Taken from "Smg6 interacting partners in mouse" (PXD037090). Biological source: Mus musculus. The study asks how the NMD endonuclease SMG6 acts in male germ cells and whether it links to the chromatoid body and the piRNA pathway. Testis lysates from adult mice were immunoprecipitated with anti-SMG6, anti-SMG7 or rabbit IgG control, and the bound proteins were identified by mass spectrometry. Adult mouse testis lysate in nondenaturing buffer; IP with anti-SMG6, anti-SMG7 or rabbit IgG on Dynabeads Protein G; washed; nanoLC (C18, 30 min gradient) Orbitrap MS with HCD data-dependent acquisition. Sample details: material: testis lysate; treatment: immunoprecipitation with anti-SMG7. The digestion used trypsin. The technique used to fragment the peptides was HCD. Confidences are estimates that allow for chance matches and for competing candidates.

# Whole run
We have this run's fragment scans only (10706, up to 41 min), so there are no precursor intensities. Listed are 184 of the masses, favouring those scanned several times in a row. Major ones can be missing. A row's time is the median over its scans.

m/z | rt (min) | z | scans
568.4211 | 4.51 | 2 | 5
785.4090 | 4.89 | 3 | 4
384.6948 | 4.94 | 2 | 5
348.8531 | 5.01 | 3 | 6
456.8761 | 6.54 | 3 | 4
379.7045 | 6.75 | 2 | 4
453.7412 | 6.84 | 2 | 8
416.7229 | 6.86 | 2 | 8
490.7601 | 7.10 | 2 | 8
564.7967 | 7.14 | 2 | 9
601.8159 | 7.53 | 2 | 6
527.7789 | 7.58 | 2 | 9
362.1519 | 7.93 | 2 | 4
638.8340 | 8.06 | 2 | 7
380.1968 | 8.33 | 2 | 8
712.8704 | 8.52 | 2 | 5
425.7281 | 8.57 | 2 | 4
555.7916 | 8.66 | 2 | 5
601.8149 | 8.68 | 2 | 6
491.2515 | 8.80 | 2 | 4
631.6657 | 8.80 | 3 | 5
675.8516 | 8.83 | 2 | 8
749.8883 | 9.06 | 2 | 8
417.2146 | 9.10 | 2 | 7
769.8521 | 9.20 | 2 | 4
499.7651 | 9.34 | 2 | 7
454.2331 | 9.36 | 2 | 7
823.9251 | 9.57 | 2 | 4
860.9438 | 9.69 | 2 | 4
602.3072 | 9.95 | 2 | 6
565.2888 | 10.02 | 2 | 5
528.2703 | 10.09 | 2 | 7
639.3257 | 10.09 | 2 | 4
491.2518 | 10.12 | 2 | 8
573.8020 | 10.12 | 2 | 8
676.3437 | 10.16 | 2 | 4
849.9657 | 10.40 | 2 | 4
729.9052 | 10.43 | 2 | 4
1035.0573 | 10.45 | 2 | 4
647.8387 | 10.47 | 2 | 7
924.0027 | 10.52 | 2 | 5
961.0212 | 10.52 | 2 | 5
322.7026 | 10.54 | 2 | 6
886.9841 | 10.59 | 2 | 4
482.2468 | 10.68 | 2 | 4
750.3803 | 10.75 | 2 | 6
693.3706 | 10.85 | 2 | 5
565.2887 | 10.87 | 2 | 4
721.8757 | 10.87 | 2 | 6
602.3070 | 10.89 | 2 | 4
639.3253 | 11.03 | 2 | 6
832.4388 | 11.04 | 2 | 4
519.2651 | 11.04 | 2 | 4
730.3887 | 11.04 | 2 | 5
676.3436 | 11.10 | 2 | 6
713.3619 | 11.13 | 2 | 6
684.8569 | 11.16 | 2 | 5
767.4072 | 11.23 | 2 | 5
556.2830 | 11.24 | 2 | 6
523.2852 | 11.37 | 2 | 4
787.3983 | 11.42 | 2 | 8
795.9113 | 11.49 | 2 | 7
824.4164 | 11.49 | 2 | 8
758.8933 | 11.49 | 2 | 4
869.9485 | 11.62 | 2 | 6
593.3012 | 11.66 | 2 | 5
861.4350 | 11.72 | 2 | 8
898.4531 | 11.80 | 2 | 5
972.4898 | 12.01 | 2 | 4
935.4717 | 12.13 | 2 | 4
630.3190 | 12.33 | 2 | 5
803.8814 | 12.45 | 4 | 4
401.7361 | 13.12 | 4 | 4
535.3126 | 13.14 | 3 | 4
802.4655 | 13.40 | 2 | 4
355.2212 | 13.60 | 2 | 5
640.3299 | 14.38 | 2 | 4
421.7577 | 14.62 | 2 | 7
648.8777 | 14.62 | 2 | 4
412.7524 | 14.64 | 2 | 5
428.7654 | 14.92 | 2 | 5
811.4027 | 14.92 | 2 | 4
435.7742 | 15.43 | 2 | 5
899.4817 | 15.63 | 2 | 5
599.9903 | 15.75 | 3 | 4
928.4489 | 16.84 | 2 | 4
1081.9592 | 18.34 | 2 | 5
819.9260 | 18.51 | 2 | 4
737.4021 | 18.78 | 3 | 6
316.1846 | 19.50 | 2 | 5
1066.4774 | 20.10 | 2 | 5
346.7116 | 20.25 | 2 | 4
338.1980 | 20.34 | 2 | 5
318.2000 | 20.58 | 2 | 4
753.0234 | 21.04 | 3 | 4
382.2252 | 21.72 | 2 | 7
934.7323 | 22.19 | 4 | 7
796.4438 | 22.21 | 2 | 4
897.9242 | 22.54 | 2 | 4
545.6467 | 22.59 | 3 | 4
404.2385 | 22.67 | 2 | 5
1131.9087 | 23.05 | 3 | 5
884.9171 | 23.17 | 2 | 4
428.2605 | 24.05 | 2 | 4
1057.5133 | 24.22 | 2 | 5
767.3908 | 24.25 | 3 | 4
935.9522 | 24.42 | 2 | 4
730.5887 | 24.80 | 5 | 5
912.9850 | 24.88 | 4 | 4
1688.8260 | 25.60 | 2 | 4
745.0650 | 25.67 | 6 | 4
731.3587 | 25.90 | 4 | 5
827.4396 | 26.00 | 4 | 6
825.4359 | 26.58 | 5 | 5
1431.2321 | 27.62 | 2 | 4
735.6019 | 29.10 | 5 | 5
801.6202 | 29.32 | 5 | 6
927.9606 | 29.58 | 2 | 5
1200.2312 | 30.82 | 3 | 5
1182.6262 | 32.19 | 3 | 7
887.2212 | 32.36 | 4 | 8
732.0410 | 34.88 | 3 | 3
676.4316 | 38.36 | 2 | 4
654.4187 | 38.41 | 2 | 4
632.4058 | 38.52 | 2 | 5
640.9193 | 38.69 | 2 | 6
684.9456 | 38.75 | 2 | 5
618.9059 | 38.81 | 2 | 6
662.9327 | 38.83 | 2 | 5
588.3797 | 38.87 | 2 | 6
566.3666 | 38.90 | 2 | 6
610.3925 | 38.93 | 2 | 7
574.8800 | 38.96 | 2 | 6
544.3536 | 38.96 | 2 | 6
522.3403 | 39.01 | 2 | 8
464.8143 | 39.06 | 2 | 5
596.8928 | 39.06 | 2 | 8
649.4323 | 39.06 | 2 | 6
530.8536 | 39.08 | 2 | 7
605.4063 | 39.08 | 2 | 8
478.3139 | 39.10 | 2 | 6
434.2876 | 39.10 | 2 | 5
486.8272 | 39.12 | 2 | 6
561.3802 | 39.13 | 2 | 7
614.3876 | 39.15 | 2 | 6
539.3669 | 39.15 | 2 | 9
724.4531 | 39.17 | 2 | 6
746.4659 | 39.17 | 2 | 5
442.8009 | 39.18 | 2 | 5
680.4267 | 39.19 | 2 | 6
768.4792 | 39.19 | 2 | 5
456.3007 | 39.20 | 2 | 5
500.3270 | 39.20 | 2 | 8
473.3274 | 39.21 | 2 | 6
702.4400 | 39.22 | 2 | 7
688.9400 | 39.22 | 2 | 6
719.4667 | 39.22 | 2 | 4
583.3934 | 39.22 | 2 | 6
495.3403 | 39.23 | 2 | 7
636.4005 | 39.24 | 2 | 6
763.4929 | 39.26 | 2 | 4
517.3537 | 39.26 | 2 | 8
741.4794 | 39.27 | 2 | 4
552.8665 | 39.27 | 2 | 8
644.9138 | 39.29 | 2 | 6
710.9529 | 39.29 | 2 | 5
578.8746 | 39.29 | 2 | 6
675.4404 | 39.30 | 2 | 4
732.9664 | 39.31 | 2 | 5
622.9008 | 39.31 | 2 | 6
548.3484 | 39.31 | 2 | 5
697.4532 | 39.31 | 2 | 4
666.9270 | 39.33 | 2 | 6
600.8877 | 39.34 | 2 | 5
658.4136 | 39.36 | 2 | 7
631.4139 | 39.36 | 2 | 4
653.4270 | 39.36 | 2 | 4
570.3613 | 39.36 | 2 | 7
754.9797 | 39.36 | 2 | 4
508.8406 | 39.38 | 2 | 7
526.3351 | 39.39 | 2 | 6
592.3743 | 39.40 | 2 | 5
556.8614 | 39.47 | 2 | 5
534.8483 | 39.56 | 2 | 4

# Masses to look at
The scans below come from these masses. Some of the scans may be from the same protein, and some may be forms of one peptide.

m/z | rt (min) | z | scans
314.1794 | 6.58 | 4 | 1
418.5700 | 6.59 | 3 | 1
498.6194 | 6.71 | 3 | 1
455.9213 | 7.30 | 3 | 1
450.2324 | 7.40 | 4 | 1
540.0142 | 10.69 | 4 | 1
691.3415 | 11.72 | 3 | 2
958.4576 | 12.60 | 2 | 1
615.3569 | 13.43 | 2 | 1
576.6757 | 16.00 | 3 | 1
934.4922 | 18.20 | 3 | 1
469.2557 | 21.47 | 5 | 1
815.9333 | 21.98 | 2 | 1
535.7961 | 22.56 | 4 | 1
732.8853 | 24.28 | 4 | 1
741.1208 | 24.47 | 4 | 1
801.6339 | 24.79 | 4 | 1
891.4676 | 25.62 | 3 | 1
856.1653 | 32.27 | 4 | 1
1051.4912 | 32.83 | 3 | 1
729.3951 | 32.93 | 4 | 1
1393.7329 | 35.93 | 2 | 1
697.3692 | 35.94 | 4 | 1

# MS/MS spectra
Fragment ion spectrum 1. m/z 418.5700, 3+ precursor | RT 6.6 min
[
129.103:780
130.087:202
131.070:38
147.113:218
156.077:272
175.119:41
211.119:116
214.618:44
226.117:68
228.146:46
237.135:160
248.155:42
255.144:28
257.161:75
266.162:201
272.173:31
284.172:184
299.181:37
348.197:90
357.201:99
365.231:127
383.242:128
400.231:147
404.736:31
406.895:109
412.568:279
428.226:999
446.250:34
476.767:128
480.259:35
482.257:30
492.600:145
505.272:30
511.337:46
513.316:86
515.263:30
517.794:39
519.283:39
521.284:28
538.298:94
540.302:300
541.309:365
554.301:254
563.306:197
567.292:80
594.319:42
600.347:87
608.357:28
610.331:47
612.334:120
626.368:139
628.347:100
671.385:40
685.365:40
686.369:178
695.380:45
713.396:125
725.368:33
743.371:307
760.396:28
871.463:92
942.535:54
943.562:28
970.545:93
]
Putative IDs:
1) ARAELSDKVHK	0.99
Annotation: b4+ at 428.226; y1-H2O+ at 129.103; b5+ at 541.309; b7+ at 743.371; p-H2O+++ at 412.568; b10++ at 554.301; y1+ at 147.113; y1-NH3+ at 130.087; y2-H2O+ at 266.162; y2+ at 284.172; internal VH at 237.135; a4+ at 400.231; y5+ at 626.368; y3+ at 383.242; b9-H2O++ at 476.767; y3-H2O+ at 365.231; y6+ at 713.396; b2-NH3+ at 211.119; b6+ at 628.347; y6++ at 357.201; b9+ at 970.545; b8+ at 871.463; y6-H2O++ at 348.197; a6+ at 600.347; a5+ at 513.316; a9+ at 942.535; b6-H2O+ at 610.331; b2+ at 228.146; y4+ at 511.337; y6-H2O+ at 695.380; b4++ at 214.618; b3+ at 299.181; internal DKVH at 480.259; b7-H2O+ at 725.368; y7-H2O++ at 404.736; y9-NH3++ at 505.272; y5-H2O+ at 608.357

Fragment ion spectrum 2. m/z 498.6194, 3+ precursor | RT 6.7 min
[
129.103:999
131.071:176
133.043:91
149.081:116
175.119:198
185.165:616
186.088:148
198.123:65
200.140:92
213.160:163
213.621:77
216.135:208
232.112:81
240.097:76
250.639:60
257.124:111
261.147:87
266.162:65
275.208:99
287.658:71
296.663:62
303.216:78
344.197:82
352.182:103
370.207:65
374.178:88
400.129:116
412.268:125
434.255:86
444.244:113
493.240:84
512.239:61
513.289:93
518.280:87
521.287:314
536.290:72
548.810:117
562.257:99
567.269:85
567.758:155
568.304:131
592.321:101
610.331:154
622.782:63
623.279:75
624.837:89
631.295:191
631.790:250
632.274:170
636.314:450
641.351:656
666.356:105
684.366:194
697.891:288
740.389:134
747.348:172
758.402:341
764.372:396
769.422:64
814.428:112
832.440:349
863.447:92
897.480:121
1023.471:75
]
Putative IDs:
1) VLGQAKQEVEHKK	0.99
Annotation: y1-H2O+ at 129.103; y11++ at 641.351; a2+ at 185.165; y12++ at 697.891; b2+ at 213.160; b11++ at 610.331; y3+ at 412.268; y7+ at 897.480; y9++ at 548.810; internal GQA at 257.124; y2+ at 275.208; y8++ at 513.289; y3-NH3++ at 198.123; internal LGQA at 370.207; y6+ at 769.422
Likely interfering peptide: SKQQC(+57.02)VQDSMKR [z=3] - y1+ at 175.119; b2+ at 216.135; y2+ at 303.216; b3+ at 344.197; y3+ at 434.255; y4+ at 521.287; y5+ at 636.314; y6+ at 764.372; y7+ at 863.447; y8+ at 1023.471

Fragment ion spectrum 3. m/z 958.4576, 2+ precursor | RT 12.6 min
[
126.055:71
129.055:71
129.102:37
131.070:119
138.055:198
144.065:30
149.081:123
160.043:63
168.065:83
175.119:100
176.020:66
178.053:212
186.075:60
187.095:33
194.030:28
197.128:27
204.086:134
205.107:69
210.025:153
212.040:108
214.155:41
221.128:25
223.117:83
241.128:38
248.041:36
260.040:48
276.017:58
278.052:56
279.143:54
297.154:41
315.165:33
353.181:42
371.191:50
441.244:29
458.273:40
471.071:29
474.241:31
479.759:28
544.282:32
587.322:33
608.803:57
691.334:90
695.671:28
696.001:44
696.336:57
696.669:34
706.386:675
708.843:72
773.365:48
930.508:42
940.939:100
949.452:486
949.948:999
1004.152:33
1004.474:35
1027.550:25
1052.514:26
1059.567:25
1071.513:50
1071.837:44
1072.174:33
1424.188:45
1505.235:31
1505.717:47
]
Putative IDs:
1) QLEEAEEESQRINANR	0.99
Annotation: p-NH3++ at 949.948; p-H2O++ at 949.452; y1+ at 175.119; y12++ at 708.843; y10++ at 608.803; b3+ at 371.191; y13++ at 773.365; b3-H2O+ at 353.181; a2+ at 214.155; y5+ at 587.322; y9++ at 544.282; y4+ at 474.241; y8++ at 479.759

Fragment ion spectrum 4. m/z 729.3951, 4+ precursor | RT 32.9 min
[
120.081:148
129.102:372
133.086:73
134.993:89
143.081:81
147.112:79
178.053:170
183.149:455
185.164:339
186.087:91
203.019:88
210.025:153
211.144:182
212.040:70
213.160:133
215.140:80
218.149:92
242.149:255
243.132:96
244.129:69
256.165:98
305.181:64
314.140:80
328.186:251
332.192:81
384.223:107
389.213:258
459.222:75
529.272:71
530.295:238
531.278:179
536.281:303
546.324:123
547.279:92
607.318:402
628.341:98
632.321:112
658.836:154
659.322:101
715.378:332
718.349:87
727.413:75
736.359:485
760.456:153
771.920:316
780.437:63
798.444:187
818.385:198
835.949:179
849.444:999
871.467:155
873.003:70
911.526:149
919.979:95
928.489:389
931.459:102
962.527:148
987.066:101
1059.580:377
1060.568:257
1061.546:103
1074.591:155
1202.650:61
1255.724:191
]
Putative IDs:
1) KDSSITGELEKQLLQANPILEAFGNAK	0.99
Annotation: y8+ at 849.444; y7+ at 736.359; internal PI-CO at 183.149; y6+ at 607.318; b17++ at 928.489; y10+ at 1059.580; y1-H2O+ at 129.102; b13++ at 715.378; b14++ at 771.920; y5+ at 536.281; y4+ at 389.213; internal QL at 242.149; y10++ at 530.295; b8+ at 818.385; internal PI at 211.144; b15++ at 835.949; b5+ at 531.278; b16++ at 871.467; b12++ at 658.836; y9+ at 962.527; F immonium at 120.081; b6+ at 632.321; internal EL at 243.132; b17-NH3++ at 919.979; y2+ at 218.149; internal AN at 186.087; y7-H2O+ at 718.349; y3+ at 332.192; internal IT at 215.140; y1+ at 147.112; b2+ at 244.129

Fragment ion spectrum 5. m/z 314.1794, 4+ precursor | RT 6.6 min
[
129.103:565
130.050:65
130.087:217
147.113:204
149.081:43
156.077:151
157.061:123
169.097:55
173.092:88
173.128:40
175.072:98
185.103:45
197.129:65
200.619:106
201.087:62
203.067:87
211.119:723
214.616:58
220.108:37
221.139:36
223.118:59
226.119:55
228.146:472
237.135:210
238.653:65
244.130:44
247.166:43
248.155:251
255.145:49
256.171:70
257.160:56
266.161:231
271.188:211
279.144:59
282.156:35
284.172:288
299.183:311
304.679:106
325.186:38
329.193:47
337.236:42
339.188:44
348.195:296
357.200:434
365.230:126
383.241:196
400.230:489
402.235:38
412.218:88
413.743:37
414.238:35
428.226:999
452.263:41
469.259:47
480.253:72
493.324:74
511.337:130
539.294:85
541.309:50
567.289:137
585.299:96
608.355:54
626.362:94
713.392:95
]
Same neutral mass as scan 1, at another charge and at about the same time. Shared peaks include scan 1's b5+, y1+, y2+, y3+, y4+, y5+, y6+ and y6++.
Putative IDs:
1) ARAELSDKVHK	0.99
Annotation: b4+ at 428.226; b2-NH3+ at 211.119; y1-H2O+ at 129.103; a4+ at 400.230; b2+ at 228.146; y6++ at 357.200; b3+ at 299.183; y6-H2O++ at 348.195; y2+ at 284.172; y2-H2O+ at 266.161; y1-NH3+ at 130.087; a3+ at 271.188; internal VH at 237.135; y1+ at 147.113; y3+ at 383.241; y4+ at 511.337; y3-H2O+ at 365.230; y5-H2O++ at 304.679; internal SD-CO at 175.072; y6+ at 713.392; y5+ at 626.362; internal AE-CO at 173.092; internal SD at 203.067; y4-H2O+ at 493.324; internal DKVH at 480.253; y4++ at 256.171; internal AE at 201.087; b4++ at 214.616; y5-H2O+ at 608.355; b5+ at 541.309; y8-H2O++ at 469.259; internal DK at 244.130; y7++ at 413.743; b3-NH3+ at 282.156

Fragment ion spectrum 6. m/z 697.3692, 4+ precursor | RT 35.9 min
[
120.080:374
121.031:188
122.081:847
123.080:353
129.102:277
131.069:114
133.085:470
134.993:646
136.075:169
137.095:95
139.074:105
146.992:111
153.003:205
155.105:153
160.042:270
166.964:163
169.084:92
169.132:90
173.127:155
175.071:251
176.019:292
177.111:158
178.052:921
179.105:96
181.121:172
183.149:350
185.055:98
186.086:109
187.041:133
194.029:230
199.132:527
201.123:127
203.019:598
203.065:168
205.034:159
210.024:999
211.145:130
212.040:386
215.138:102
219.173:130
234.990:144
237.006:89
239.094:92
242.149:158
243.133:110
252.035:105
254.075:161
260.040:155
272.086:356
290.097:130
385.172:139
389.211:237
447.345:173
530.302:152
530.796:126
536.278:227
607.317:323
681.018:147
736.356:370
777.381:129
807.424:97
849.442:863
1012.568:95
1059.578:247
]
Against scan 4, this peptide measures about 128.10 Da lighter. Recurring here: that scan's y4+, y5+, y6+, y7+, y8+ and y10+. Shifted by that mass, divided by the ion's charge: that scan's b16++ to 807.424 (b15++ here).
Putative IDs:
1) DSSITGELEKQLLQANPILEAFGNAK	0.90
Annotation: y8+ at 849.442; F immonium at 120.080; y7+ at 736.356; b3-H2O+ at 272.086; y6+ at 607.317; y1-H2O+ at 129.102; a2+ at 175.071; y10+ at 1059.578; y4+ at 389.211; y5+ at 536.278; b2+ at 203.065; b4-H2O+ at 385.172; b3+ at 290.097; y2-NH3+ at 201.123; b2-H2O+ at 185.055; b15++ at 807.424

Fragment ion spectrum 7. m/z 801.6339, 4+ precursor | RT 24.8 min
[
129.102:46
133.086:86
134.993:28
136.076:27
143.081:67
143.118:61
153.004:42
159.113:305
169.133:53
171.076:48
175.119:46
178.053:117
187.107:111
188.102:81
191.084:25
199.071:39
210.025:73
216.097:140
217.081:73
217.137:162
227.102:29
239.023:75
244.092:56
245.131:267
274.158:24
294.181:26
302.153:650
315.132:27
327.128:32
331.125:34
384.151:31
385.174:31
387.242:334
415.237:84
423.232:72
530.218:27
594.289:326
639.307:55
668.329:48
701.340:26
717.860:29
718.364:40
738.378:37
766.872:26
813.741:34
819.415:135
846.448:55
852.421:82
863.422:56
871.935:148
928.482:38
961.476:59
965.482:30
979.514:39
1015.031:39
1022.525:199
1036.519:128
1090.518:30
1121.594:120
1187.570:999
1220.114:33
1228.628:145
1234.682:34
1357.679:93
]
Putative IDs:
1) NTDQASMPDNTAAQKVC(+57.02)HLVGINVTDFTR	0.99
Annotation: y9+ at 1022.525; y22++ at 1228.628; b2+ at 216.097; y22+++ at 819.415; y10+ at 1121.594; y7+ at 852.421; a2+ at 188.102; y3+ at 423.232; y5+ at 639.307; y1+ at 175.119; b2-NH3+ at 199.071; y18++ at 1015.031; y17++ at 979.514; y6+ at 738.378; y11+ at 1234.682; b3+ at 331.125; y22-NH3++ at 1220.114; internal PDN at 327.128; b5+ at 530.218; internal DQA at 315.132
Likely interfering peptide: IMGIPEDEQMGLLR [z=2] - b2+ at 245.131; b3+ at 302.153; b4+ at 415.237; y7+ at 846.448; y8+ at 961.476; y9+ at 1090.518; y10+ at 1187.570; y12+ at 1357.679

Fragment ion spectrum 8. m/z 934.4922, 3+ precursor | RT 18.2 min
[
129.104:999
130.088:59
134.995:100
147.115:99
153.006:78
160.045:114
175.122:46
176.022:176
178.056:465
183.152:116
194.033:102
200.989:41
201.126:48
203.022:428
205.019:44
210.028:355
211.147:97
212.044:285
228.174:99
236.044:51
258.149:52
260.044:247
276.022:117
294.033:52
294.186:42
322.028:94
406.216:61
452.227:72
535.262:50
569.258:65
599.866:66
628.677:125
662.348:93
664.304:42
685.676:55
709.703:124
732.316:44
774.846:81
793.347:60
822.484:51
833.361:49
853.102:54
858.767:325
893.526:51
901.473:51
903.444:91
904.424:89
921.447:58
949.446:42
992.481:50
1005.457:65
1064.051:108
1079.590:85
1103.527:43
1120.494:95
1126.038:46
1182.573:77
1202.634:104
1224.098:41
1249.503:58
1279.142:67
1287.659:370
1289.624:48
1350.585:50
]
Putative IDs:
1) VKPLLQVTRQEEEMQAKEEEMQK	0.90
Annotation: y1-H2O+ at 129.104; y21++ at 1287.659; y21+++ at 858.767; y1+ at 147.115; b2+ at 228.174; b2-NH3+ at 211.147; y7-H2O+ at 903.444; y7-NH3+ at 904.424; y19++ at 1182.573; y7-H2O++ at 452.227; y21-NH3++ at 1279.142; y3+ at 406.216; y6+ at 793.347; y1-NH3+ at 130.088; y7+ at 921.447; y2-NH3+ at 258.149; y4+ at 535.262; y8+ at 992.481; y18++ at 1126.038; y9-NH3+ at 1103.527; y5+ at 664.304

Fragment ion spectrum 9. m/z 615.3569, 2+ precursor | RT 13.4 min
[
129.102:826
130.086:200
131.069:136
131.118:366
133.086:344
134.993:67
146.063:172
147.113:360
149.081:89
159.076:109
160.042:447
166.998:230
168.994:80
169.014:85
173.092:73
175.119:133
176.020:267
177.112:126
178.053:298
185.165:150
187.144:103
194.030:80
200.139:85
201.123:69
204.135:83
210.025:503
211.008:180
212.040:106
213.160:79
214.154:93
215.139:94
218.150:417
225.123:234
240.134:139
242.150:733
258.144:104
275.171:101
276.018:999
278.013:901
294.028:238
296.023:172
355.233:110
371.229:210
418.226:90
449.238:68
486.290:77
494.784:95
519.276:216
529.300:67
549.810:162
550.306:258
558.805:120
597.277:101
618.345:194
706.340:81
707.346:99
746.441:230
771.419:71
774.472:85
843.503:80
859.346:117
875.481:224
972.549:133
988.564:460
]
Putative IDs:
1) LQLEKVTAEAK	0.99
Annotation: y1-H2O+ at 129.102; b2+ at 242.150; y9+ at 988.564; y2+ at 218.150; y1+ at 147.113; y10-NH3++ at 550.306; b2-NH3+ at 225.123; y7+ at 746.441; y8+ at 875.481; y5+ at 519.276; internal LEK at 371.229; y1-NH3+ at 130.086; y6+ at 618.345; y10-H2O++ at 549.810; b3+ at 355.233; y9++ at 494.784; a2+ at 214.154; y4+ at 418.226; y2-H2O+ at 200.139; y2-NH3+ at 201.123

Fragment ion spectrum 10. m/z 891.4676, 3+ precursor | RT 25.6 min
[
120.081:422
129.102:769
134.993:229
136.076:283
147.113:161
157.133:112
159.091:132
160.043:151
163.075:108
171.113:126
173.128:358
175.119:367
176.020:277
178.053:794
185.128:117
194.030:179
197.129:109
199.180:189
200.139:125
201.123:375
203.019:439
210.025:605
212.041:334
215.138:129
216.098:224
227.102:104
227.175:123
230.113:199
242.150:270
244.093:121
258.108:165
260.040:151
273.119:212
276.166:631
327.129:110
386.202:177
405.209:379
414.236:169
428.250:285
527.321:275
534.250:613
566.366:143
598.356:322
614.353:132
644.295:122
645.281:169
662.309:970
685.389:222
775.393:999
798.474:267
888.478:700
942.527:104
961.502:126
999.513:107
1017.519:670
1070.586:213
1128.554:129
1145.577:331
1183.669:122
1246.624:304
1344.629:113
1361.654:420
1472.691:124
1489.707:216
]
Putative IDs:
1) LAKDVASLGSQLQDTQELLQEETR	0.99
Annotation: y6+ at 775.393; y5+ at 662.309; y7+ at 888.478; y8+ at 1017.519; y2+ at 276.166; y4+ at 534.250; y11+ at 1361.654; y3+ at 405.209; internal SL at 201.123; y1+ at 175.119; internal SL-CO at 173.128; y9+ at 1145.577; b6+ at 598.356; y10+ at 1246.624; b4+ at 428.250; b5+ at 527.321; internal QL at 242.150; b8+ at 798.474; internal SQ at 216.098; b7+ at 685.389; y12+ at 1489.707; b11+ at 1070.586; internal GSQ at 273.119; internal TQ at 230.113; internal LL-CO at 199.180; internal LGSQ at 386.202; internal AKDV at 414.236; y5-NH3+ at 645.281; internal QE at 258.108; y9-NH3+ at 1128.554; internal VA at 171.113; internal AK at 200.139; y12-NH3+ at 1472.691; internal LL at 227.175; b12+ at 1183.669; y5-H2O+ at 644.295; internal QD at 244.093; b2+ at 185.128; y11-NH3+ at 1344.629; a2+ at 157.133; y8-H2O+ at 999.513; b10+ at 942.527

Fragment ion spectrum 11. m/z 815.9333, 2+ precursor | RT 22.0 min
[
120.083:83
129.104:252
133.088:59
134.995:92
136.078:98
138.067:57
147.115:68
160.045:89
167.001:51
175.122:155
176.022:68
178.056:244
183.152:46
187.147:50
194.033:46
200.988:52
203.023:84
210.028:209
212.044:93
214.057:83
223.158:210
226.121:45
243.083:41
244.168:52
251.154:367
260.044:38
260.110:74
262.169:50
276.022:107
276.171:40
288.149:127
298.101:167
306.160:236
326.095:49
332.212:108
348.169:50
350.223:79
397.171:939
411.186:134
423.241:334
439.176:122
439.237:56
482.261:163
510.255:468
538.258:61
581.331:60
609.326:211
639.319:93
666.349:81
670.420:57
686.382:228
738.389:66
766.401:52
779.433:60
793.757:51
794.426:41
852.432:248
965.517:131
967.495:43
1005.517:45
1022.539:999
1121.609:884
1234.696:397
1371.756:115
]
Against scan 7, the neutral mass is about 1572.65 Da lighter. Recurring here: scan 7's y1+, y3+, y5+, y6+, y7+, y9+, y10+ and y11+.
Putative IDs:
1) VC(+57.02)HLVGINVTDFTR	0.90
Annotation: y9+ at 1022.539; b3+ at 397.171; y10+ at 1121.609; b4+ at 510.255; y11+ at 1234.696; internal HL at 251.154; y3+ at 423.241; y7+ at 852.432; y12++ at 686.382; b5+ at 609.326; internal HL-CO at 223.158; internal C(+57.02)H at 298.101; a4+ at 482.261; y1+ at 175.122; internal C(+57.02)HL at 411.186; y8+ at 965.517; y12+ at 1371.756; y5+ at 639.319; F immonium at 120.083; b6+ at 666.349; internal HLV at 350.223; b2+ at 260.110; y6+ at 738.389; b7+ at 779.433; a5+ at 581.331; y13++ at 766.401; y9-NH3+ at 1005.517; y2+ at 276.171

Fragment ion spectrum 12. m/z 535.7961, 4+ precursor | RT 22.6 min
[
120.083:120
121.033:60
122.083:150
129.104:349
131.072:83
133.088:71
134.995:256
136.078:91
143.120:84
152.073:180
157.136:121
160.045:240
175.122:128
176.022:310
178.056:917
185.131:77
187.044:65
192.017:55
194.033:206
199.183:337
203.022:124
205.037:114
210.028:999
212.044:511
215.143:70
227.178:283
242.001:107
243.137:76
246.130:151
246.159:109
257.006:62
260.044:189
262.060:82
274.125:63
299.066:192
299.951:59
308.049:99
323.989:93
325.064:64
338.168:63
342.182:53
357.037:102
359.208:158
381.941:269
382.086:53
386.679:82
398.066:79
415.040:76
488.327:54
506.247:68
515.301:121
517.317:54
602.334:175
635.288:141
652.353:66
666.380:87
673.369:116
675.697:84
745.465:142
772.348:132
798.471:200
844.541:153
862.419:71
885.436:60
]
Putative IDs:
1) LAAKKQELEEILHEMEAR picked at isotope +2	0.90
Annotation: y5+ at 635.288; y6+ at 772.348; y1+ at 175.122; a2+ at 157.136; y2+ at 246.159; y17+++ at 675.697; y6++ at 386.679; b2+ at 185.131; y4+ at 506.247; y7+ at 885.436

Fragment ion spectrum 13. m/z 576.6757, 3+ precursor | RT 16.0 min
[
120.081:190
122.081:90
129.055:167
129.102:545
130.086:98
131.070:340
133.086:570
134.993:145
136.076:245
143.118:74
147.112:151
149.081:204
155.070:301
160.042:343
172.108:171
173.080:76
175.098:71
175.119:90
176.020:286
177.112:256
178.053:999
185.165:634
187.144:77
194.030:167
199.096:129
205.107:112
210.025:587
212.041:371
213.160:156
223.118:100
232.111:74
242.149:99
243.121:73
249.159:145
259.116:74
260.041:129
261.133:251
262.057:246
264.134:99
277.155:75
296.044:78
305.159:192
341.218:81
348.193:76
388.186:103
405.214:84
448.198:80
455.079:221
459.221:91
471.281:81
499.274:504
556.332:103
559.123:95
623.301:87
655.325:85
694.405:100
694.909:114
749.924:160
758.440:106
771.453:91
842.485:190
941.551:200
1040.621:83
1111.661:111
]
Putative IDs:
1) VIQYLAVVASSHKGKK	0.99
Annotation: a2+ at 185.165; y1-H2O+ at 129.102; Y immonium at 136.076; y9+ at 941.551; y8+ at 842.485; y14-NH3++ at 749.924; b2+ at 213.160; y1+ at 147.112; y13++ M+1 at 694.909; y11+ at 1111.661; y14++ at 758.440; y11++ at 556.332; y13++ at 694.405; y1-NH3+ at 130.086; y7+ at 771.453; internal IQY at 405.214; y10+ at 1040.621; b3+ at 341.218; y9++ at 471.281; internal YLA at 348.193

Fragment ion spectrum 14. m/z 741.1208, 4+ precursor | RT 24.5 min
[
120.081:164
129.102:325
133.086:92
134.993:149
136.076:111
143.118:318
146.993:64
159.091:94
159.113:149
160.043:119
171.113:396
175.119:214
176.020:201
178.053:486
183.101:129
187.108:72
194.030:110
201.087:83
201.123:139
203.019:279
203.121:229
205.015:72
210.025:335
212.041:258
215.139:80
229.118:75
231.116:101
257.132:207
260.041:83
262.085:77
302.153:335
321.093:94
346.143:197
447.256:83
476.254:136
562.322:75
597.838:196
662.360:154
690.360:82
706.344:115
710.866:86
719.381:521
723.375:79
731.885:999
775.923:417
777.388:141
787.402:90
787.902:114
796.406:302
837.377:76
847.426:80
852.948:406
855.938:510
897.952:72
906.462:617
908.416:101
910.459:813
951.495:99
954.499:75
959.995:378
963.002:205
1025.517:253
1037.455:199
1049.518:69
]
Putative IDs:
1) FSKVEDMAELTC(+57.02)LNEASVLHNLRER	0.99
Annotation: y15++ at 906.462; y12++ at 719.381; y14++ at 855.938; y13++ at 775.923; y1+ at 175.119; y16++ at 963.002; b9+ at 1037.455; y10++ at 597.838; F immonium at 120.081; y11++ at 662.360; b6+ at 706.344; b8+ at 908.416; y12-NH3++ at 710.866; y14-NH3++ at 847.426; b7+ at 837.377; y9++ at 562.322; y16-NH3++ at 954.499; y15-NH3++ at 897.952

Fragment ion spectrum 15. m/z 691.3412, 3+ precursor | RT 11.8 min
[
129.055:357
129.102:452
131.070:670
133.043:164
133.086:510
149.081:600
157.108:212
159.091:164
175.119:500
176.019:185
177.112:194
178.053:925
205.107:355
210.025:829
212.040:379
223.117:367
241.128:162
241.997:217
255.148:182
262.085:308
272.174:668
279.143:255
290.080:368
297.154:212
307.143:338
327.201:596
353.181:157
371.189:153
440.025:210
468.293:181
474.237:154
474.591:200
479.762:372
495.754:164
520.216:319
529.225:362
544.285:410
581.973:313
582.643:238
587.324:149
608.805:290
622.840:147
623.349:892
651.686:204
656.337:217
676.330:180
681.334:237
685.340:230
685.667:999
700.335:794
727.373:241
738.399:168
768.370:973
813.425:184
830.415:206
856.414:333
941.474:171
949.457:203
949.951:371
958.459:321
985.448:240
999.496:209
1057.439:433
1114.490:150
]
Against scan 3, the neutral mass is about 156.10 Da heavier. Recurring here: scan 3's y1+, y4+, y5+, y8++, y9++ and y10++.
Putative IDs:
1) RQLEEAEEESQRINANR	0.99
Annotation: p-NH3+++ at 685.667; y12-NH3++ at 700.335; y1+ at 175.119; y9++ at 544.285; y8++ at 479.762; y16-NH3++ at 949.951; b7+ at 856.414; y16++ at 958.459; y10++ at 608.805; b6+ at 727.373; b8+ at 985.448; p-H2O+++ at 685.340; b5+ at 656.337; y1-H2O+ at 157.108; b16++ at 949.457; b4-H2O++ at 255.148; internal QLE-H2O at 353.181; y4+ at 474.237; internal QLE at 371.189; b9+ at 1114.490; y5+ at 587.324

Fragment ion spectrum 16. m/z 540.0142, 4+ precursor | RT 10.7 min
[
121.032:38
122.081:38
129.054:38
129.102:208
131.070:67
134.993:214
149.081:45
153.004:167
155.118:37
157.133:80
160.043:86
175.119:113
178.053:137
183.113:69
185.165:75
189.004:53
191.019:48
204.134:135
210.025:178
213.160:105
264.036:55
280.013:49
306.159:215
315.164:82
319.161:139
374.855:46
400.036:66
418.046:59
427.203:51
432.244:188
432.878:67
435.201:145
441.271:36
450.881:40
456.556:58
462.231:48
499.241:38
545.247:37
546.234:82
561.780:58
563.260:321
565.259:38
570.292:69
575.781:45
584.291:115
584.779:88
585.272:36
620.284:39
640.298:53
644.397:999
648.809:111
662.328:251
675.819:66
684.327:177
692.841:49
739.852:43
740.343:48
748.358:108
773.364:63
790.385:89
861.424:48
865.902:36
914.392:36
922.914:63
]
Putative IDs:
1) KALDEETRSHEAQVQEMR	0.99
Annotation: y4+ at 563.260; y5+ at 662.328; y2+ at 306.159; b12++ at 684.327; y3+ at 435.201; b10++ at 584.291; y1+ at 175.119; b11++ at 648.809; b13++ at 748.358; y6+ at 790.385; b8+++ at 315.164; y4-NH3+ at 546.234; b2-NH3+ at 183.113; b11+++ at 432.878; b12-NH3++ at 675.819; y6-NH3+ at 773.364; y15++ at 922.914; b12+++ at 456.556; b11-NH3++ at 640.298; y7+ at 861.424; b10-NH3++ at 575.781; b13-NH3++ at 739.852; b13+++ at 499.241; y4-H2O+ at 545.247; y15-NH3++ at 914.392

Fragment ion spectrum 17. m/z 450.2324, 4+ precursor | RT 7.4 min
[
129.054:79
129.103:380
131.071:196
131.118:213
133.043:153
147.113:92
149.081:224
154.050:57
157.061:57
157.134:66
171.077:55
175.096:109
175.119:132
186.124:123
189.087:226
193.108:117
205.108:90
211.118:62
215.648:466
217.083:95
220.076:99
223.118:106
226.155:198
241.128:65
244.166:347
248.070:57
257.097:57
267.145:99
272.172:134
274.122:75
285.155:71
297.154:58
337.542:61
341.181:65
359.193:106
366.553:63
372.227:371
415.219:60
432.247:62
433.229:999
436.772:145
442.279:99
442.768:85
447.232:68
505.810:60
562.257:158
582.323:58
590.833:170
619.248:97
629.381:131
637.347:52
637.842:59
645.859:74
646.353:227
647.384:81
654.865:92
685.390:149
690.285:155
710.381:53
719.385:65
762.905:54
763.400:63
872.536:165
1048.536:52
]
Putative IDs:
1) LC(+57.02)SEQGNHPKFQKPK	0.99
Annotation: y1-H2O+ at 129.103; y2+ at 244.166; y11-NH3++ at 646.353; y2-H2O+ at 226.155; y10++ at 590.833; y7+ at 872.536; C(cam) immonium at 133.043; y7++ at 436.772; y11++ at 654.865; y1+ at 147.113; y5+ at 647.384; b2+ at 274.122; y12++ at 719.385; y13++ M+1 at 763.400; y10-NH3++ at 582.323; y13++ at 762.905; y12-H2O++ at 710.381

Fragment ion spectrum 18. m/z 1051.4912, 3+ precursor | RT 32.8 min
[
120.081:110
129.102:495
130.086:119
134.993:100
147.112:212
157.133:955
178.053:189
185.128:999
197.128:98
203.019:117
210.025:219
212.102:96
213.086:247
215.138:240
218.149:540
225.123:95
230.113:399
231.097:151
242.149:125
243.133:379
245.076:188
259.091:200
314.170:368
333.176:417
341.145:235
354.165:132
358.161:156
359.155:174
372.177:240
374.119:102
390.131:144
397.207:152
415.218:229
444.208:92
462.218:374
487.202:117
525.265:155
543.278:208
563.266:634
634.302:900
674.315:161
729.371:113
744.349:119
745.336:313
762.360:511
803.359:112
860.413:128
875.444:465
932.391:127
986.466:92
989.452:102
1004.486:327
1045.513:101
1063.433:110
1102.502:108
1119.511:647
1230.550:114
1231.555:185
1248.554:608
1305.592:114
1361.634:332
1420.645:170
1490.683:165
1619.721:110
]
Putative IDs:
1) ALETQMEEMKTQLEELEDELQATEDAK	0.99
Annotation: b2+ at 185.128; a2+ at 157.133; y6+ at 634.302; y10+ at 1119.511; y5+ at 563.266; y11+ at 1248.554; y2+ at 218.149; y7+ at 762.360; y1-H2O+ at 129.102; y8+ at 875.444; y3+ at 333.176; internal TQ at 230.113; internal LE at 243.133; y4+ at 462.218; b3+ at 314.170; y12+ at 1361.634; y9+ at 1004.486; y7-NH3+ at 745.336; internal ET-H2O at 213.086; internal LE-CO at 215.138; internal LEE at 372.177; internal ETQ-H2O at 341.145; b4+ at 415.218; y1+ at 147.112; b5+ at 543.278; internal EE at 259.091; internal ED at 245.076; internal ETQ at 359.155; b12+ at 1420.645; y13+ at 1490.683; b6+ at 674.315; internal LED at 358.161; b5-H2O+ at 525.265; b4-H2O+ at 397.207; internal ET at 231.097; internal MEE at 390.131; internal LEE-H2O at 354.165; internal QL at 242.149; y1-NH3+ at 130.086; y7-H2O+ at 744.349; internal ELED at 487.202; y11-H2O+ at 1230.550; y22++ at 1305.592; b7+ at 803.359; y14+ at 1619.721; b9+ at 1063.433; internal EDE at 374.119; y18++ at 1045.513; internal TQ-H2O at 212.102; internal LE-H2O at 225.123; y4-H2O+ at 444.208

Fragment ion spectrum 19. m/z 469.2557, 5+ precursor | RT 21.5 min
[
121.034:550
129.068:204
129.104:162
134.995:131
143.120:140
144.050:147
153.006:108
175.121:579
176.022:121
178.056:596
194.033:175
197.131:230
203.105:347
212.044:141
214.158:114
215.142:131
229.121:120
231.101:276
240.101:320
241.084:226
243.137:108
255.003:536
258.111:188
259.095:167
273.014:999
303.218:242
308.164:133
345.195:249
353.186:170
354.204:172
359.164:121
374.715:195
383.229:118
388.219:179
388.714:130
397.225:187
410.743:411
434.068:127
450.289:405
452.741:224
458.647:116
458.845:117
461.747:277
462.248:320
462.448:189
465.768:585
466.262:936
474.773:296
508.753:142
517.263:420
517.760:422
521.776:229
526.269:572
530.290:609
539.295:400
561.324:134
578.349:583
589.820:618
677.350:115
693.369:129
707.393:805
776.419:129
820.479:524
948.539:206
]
Putative IDs:
1) QKHTQAVEELTEQLEQFKR	0.90
Annotation: y7-NH3++ at 466.262; y5+ at 707.393; y9++ at 589.820; y8-H2O++ at 530.290; y7-H2O++ at 465.768; y4+ at 578.349; y1+ at 175.121; b9++ at 526.269; y6+ at 820.479; b9-NH3++ at 517.760; b9-H2O++ at 517.263; y6++ at 410.743; y3+ at 450.289; y8++ at 539.295; internal TE-CO at 203.105; b8++ M+1 at 462.248; internal EQ-H2O at 240.101; y7++ at 474.773; b8++ at 461.747; internal TE at 231.101; y5-H2O++ at 345.195; y2+ at 303.218; internal LT-H2O at 197.131; internal EE-H2O at 241.084; b8-H2O++ at 452.741; y7+ at 948.539; internal EQ at 258.111; b7++ at 397.225; b7-H2O++ at 388.219; y5++ at 354.204; internal EE at 259.095; y4-NH3+ at 561.324; b8+++ at 308.164; internal LT at 215.142; b7-NH3++ at 388.714; b7-NH3+ at 776.419; internal VE at 229.121; b6-NH3+ at 677.350; internal EL at 243.137

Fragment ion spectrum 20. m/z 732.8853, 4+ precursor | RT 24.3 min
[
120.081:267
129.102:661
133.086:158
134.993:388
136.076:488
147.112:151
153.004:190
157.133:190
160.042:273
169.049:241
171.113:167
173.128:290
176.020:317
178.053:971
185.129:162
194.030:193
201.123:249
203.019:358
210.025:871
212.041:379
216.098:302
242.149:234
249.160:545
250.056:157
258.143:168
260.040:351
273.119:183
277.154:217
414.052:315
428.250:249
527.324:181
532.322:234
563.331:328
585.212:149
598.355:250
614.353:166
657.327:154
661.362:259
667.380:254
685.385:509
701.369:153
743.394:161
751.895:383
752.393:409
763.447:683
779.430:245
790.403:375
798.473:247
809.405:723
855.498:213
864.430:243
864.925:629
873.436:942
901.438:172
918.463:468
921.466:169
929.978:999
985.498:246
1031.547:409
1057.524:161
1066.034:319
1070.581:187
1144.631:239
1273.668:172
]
Against scan 10, the neutral mass is about 256.13 Da heavier. Shared peaks include scan 10's b2+, b4+, b5+, b6+, b7+, b8+ and b11+. Shifted by that mass: scan 10's y6+ to 1031.547 (y8+ here), y7+ to 1144.631 (y9+ here), y8+ to 1273.668 (y10+ here).
Putative IDs:
1) LAKDVASLGSQLQDTQELLQEETRQK	0.99
Annotation: y15++ at 929.978; y14++ at 873.436; y13++ at 809.405; y1-H2O+ at 129.102; y14-NH3++ at 864.925; b7+ at 685.385; y7+ at 918.463; y12++ M+1 at 752.393; y8+ at 1031.547; y12++ at 751.895; y6+ at 790.403; y18++ at 1066.034; internal SQ at 216.098; internal SL-CO at 173.128; y5+ at 661.362; b7-H2O+ at 667.380; b6+ at 598.355; b4+ at 428.250; internal SL at 201.123; b8+ at 798.473; y16-NH3++ at 985.498; y14-H2O++ at 864.430; y9+ at 1144.631; y4+ at 532.322; internal QL at 242.149; b9+ at 855.498; a2+ at 157.133; b11+ at 1070.581; internal GSQ at 273.119; b5+ at 527.324; y7-NH3+ at 901.438; y10+ at 1273.668; y15-NH3++ at 921.466; y2-NH3+ at 258.143; internal VA at 171.113; b2+ at 185.129; y18-NH3++ at 1057.524; y11++ at 701.369; y1+ at 147.112

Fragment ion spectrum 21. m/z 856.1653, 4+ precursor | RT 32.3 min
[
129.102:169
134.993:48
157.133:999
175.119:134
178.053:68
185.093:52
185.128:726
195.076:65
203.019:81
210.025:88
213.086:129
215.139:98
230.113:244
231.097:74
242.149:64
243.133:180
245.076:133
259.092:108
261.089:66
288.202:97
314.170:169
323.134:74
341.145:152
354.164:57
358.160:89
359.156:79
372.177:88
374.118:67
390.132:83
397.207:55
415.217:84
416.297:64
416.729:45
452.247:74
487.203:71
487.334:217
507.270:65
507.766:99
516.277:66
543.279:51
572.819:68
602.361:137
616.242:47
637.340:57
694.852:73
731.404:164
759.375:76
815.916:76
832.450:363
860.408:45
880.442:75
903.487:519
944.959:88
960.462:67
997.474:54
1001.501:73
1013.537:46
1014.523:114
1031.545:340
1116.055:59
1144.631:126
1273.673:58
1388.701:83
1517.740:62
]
Relative to scan 18, the neutral mass is about 269.18 Da heavier. The peaks in common include that scan's b2+, b3+, b4+ and b5+. Shifted by that mass: scan 18's y1+ to 416.297 (y3+ here), y2+ to 487.334 (y4+ here), y3+ to 602.361 (y5+ here), y4+ to 731.404 (y6+ here), y5+ to 832.450 (y7+ here).
Putative IDs:
1) ALETQMEEMKTQLEELEDELQATEDAKLR	0.99
Annotation: a2+ at 157.133; b2+ at 185.128; y8+ at 903.487; y7+ at 832.450; y9+ at 1031.545; internal TQ at 230.113; y4+ at 487.334; internal LE at 243.133; b3+ at 314.170; y6+ at 731.404; internal ETQ-H2O at 341.145; y5+ at 602.361; y1+ at 175.119; internal ED at 245.076; internal ET-H2O at 213.086; y10+ at 1144.631; y9-NH3+ at 1014.523; internal EE at 259.092; y9-NH3++ at 507.766; internal LE-CO at 215.139; y2+ at 288.202; internal LED at 358.160; internal LEE at 372.177; y16++ at 944.959; b4+ at 415.217; internal MEE at 390.132; y12+ at 1388.701; internal ETQ at 359.156; y13++ at 759.375; y14++ at 815.916; y15++ at 880.442; internal ET at 231.097; y8++ at 452.247; y12++ at 694.852; y17++ at 1001.501; internal ELED at 487.203; y10++ at 572.819; internal EDE at 374.118; y24+++ at 960.462; internal ME at 261.089; y9++ at 516.277; y9-H2O++ at 507.270; y3+ at 416.297; internal QL at 242.149; y13+ at 1517.740; y19++ at 1116.055; y11+ at 1273.673; internal LEE-H2O at 354.164; y11++ at 637.340; b4-H2O+ at 397.207; b5+ at 543.279; y9-H2O+ at 1013.537; y7++ at 416.729

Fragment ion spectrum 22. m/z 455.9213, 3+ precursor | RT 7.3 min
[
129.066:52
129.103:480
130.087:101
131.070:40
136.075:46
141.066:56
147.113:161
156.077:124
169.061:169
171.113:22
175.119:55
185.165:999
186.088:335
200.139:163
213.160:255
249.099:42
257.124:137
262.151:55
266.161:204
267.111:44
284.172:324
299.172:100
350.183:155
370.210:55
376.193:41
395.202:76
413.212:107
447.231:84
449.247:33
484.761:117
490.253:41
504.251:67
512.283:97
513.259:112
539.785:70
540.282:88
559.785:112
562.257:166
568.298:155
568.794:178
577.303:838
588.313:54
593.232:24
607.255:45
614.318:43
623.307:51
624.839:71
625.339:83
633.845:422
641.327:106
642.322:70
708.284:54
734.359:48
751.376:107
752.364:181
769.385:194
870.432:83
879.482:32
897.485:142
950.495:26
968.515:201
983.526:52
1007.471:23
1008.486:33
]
Compared with scan 2, the neutral mass is about 128.09 Da lighter. Shared peaks include that scan's b2+. Shifted by that mass, divided by the ion's charge: that scan's y2+ to 147.113 (y1+ here), y3+ to 284.172 (y2+ here), y6+ to 641.327 (y5+ here), y7+ to 769.385 (y6+ here), y8++ to 449.247 (y7++ here).
Putative IDs:
1) VLGQAKQEVEHK	0.99
Annotation: a2+ at 185.165; y10++ at 577.303; y1-H2O+ at 129.103; y11++ at 633.845; internal GQ at 186.088; y2+ at 284.172; b2+ at 213.160; y2-H2O+ at 266.161; y8+ at 968.515; y6+ at 769.385; y6-NH3+ at 752.364; y10-NH3++ at 568.794; internal AK at 200.139; y1+ at 147.113; y10-H2O++ at 568.298; y7+ at 897.485; internal GQA at 257.124; y8++ at 484.761; y6-H2O+ at 751.376; y3+ at 413.212; y5+ at 641.327; y1-NH3+ at 130.087; internal LGQ at 299.172; y4+ at 512.283; y9-NH3++ at 540.282; y11-H2O++ M+1 at 625.339; y3-H2O+ at 395.202; y11-H2O++ at 624.839; y9-H2O++ at 539.785; internal LGQA at 370.210; internal EH at 267.111; internal EH-H2O at 249.099; y6-H2O++ at 376.193; y7++ at 449.247; internal LG at 171.113

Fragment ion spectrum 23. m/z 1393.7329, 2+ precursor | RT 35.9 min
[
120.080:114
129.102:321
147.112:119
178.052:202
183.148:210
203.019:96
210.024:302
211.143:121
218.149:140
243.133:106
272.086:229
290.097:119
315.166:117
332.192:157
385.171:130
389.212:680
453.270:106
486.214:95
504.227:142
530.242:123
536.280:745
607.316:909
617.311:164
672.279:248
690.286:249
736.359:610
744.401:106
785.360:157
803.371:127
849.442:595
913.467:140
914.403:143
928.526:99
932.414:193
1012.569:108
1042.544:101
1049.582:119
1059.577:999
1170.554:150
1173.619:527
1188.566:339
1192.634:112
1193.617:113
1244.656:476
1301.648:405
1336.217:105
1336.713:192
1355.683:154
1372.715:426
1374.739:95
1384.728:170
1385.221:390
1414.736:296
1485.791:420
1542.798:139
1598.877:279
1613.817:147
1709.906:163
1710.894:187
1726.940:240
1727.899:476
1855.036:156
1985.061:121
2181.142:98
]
The same neutral mass as scan 6, in a different charge state and at about the same time. Recurring here: that scan's b3+, y4+, y5+, y6+, y7+, y8+ and y10+.
Putative IDs:
1) DSSITGELEKQLLQANPILEAFGNAK	0.99
Annotation: y10+ at 1059.577; y6+ at 607.316; y5+ at 536.280; y4+ at 389.212; y7+ at 736.359; y8+ at 849.442; y11+ at 1173.619; y12+ at 1244.656; y13+ at 1372.715; y14+ at 1485.791; b12+ at 1301.648; p-NH3++ at 1385.221; b11+ at 1188.566; y1-H2O+ at 129.102; b13+ at 1414.736; y15+ at 1598.877; b7+ at 690.286; b7-H2O+ at 672.279; y16+ at 1726.940; b3-H2O+ at 272.086; internal PI-CO at 183.148; b9+ at 932.414; y25++ M+1 at 1336.713; p-H2O++ at 1384.728; y16-NH3+ at 1709.906; y3+ at 332.192; b8-H2O+ at 785.360; y17+ at 1855.036; y13-NH3+ at 1355.683; b11-H2O+ at 1170.554; b15+ at 1613.817; b9-H2O+ at 914.403; b5+ at 504.227; y2+ at 218.149; b14+ at 1542.798; b4-H2O+ at 385.171; b8+ at 803.371; internal PI at 211.143; y1+ at 147.112; b3+ at 290.097; y3-NH3+ at 315.166; F immonium at 120.080; y22++ at 1192.634; internal EL at 243.133; internal PILE at 453.270; y25++ at 1336.217; y10-NH3+ at 1042.544; b5-H2O+ at 486.214

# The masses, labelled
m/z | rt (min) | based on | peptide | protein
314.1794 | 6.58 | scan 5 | ARAELSDKVHK | Myh11
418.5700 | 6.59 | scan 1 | ARAELSDKVHK | Myh11
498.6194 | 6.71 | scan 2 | VLGQAKQEVEHKK | Myh11
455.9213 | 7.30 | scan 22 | VLGQAKQEVEHK | Myh11
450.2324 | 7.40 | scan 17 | LC(+57.02)SEQGNHPKFQKPK | Myh11
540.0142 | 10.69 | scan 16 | KALDEETRSHEAQVQEMR | Myh11
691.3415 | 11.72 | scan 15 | RQLEEAEEESQRINANR | a variant or close relative of Myh11
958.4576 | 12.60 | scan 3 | QLEEAEEESQRINANR | a variant or close relative of Myh11
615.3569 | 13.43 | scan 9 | LQLEKVTAEAK | Myh11 (or a close relative)
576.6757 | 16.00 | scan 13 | VIQYLAVVASSHKGKK | Myh11
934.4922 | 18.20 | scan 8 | VKPLLQVTRQEEEMQAKEEEMQK | Myh11
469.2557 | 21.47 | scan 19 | QKHTQAVEELTEQLEQFKR | Myh11
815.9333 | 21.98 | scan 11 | VC(+57.02)HLVGINVTDFTR | Myh11
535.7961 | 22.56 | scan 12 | LAAKKQELEEILHEMEAR picked at isotope +2 | Myh11
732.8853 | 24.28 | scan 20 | LAKDVASLGSQLQDTQELLQEETRQK | Myh11
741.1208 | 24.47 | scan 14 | FSKVEDMAELTC(+57.02)LNEASVLHNLRER | Myh11
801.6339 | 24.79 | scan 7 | NTDQASMPDNTAAQKVC(+57.02)HLVGINVTDFTR | Myh11
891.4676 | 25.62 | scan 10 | LAKDVASLGSQLQDTQELLQEETR | Myh11
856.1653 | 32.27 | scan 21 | ALETQMEEMKTQLEELEDELQATEDAKLR | a variant or close relative of Myh11
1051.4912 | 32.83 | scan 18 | ALETQMEEMKTQLEELEDELQATEDAK | a variant or close relative of Myh11
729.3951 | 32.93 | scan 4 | KDSSITGELEKQLLQANPILEAFGNAK | Myh11
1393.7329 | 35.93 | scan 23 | DSSITGELEKQLLQANPILEAFGNAK | Myh11
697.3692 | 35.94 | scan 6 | DSSITGELEKQLLQANPILEAFGNAK | Myh11

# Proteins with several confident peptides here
- Scans 1, 2, 3, 4, 5, 6, 7, 8, 9, 10, 11, 12, 13, 14, 15, 16, 17, 18, 19, 20, 21, 22 and 23: 21 peptides of Myosin-11 (Myh11, O08638) or of its close relatives.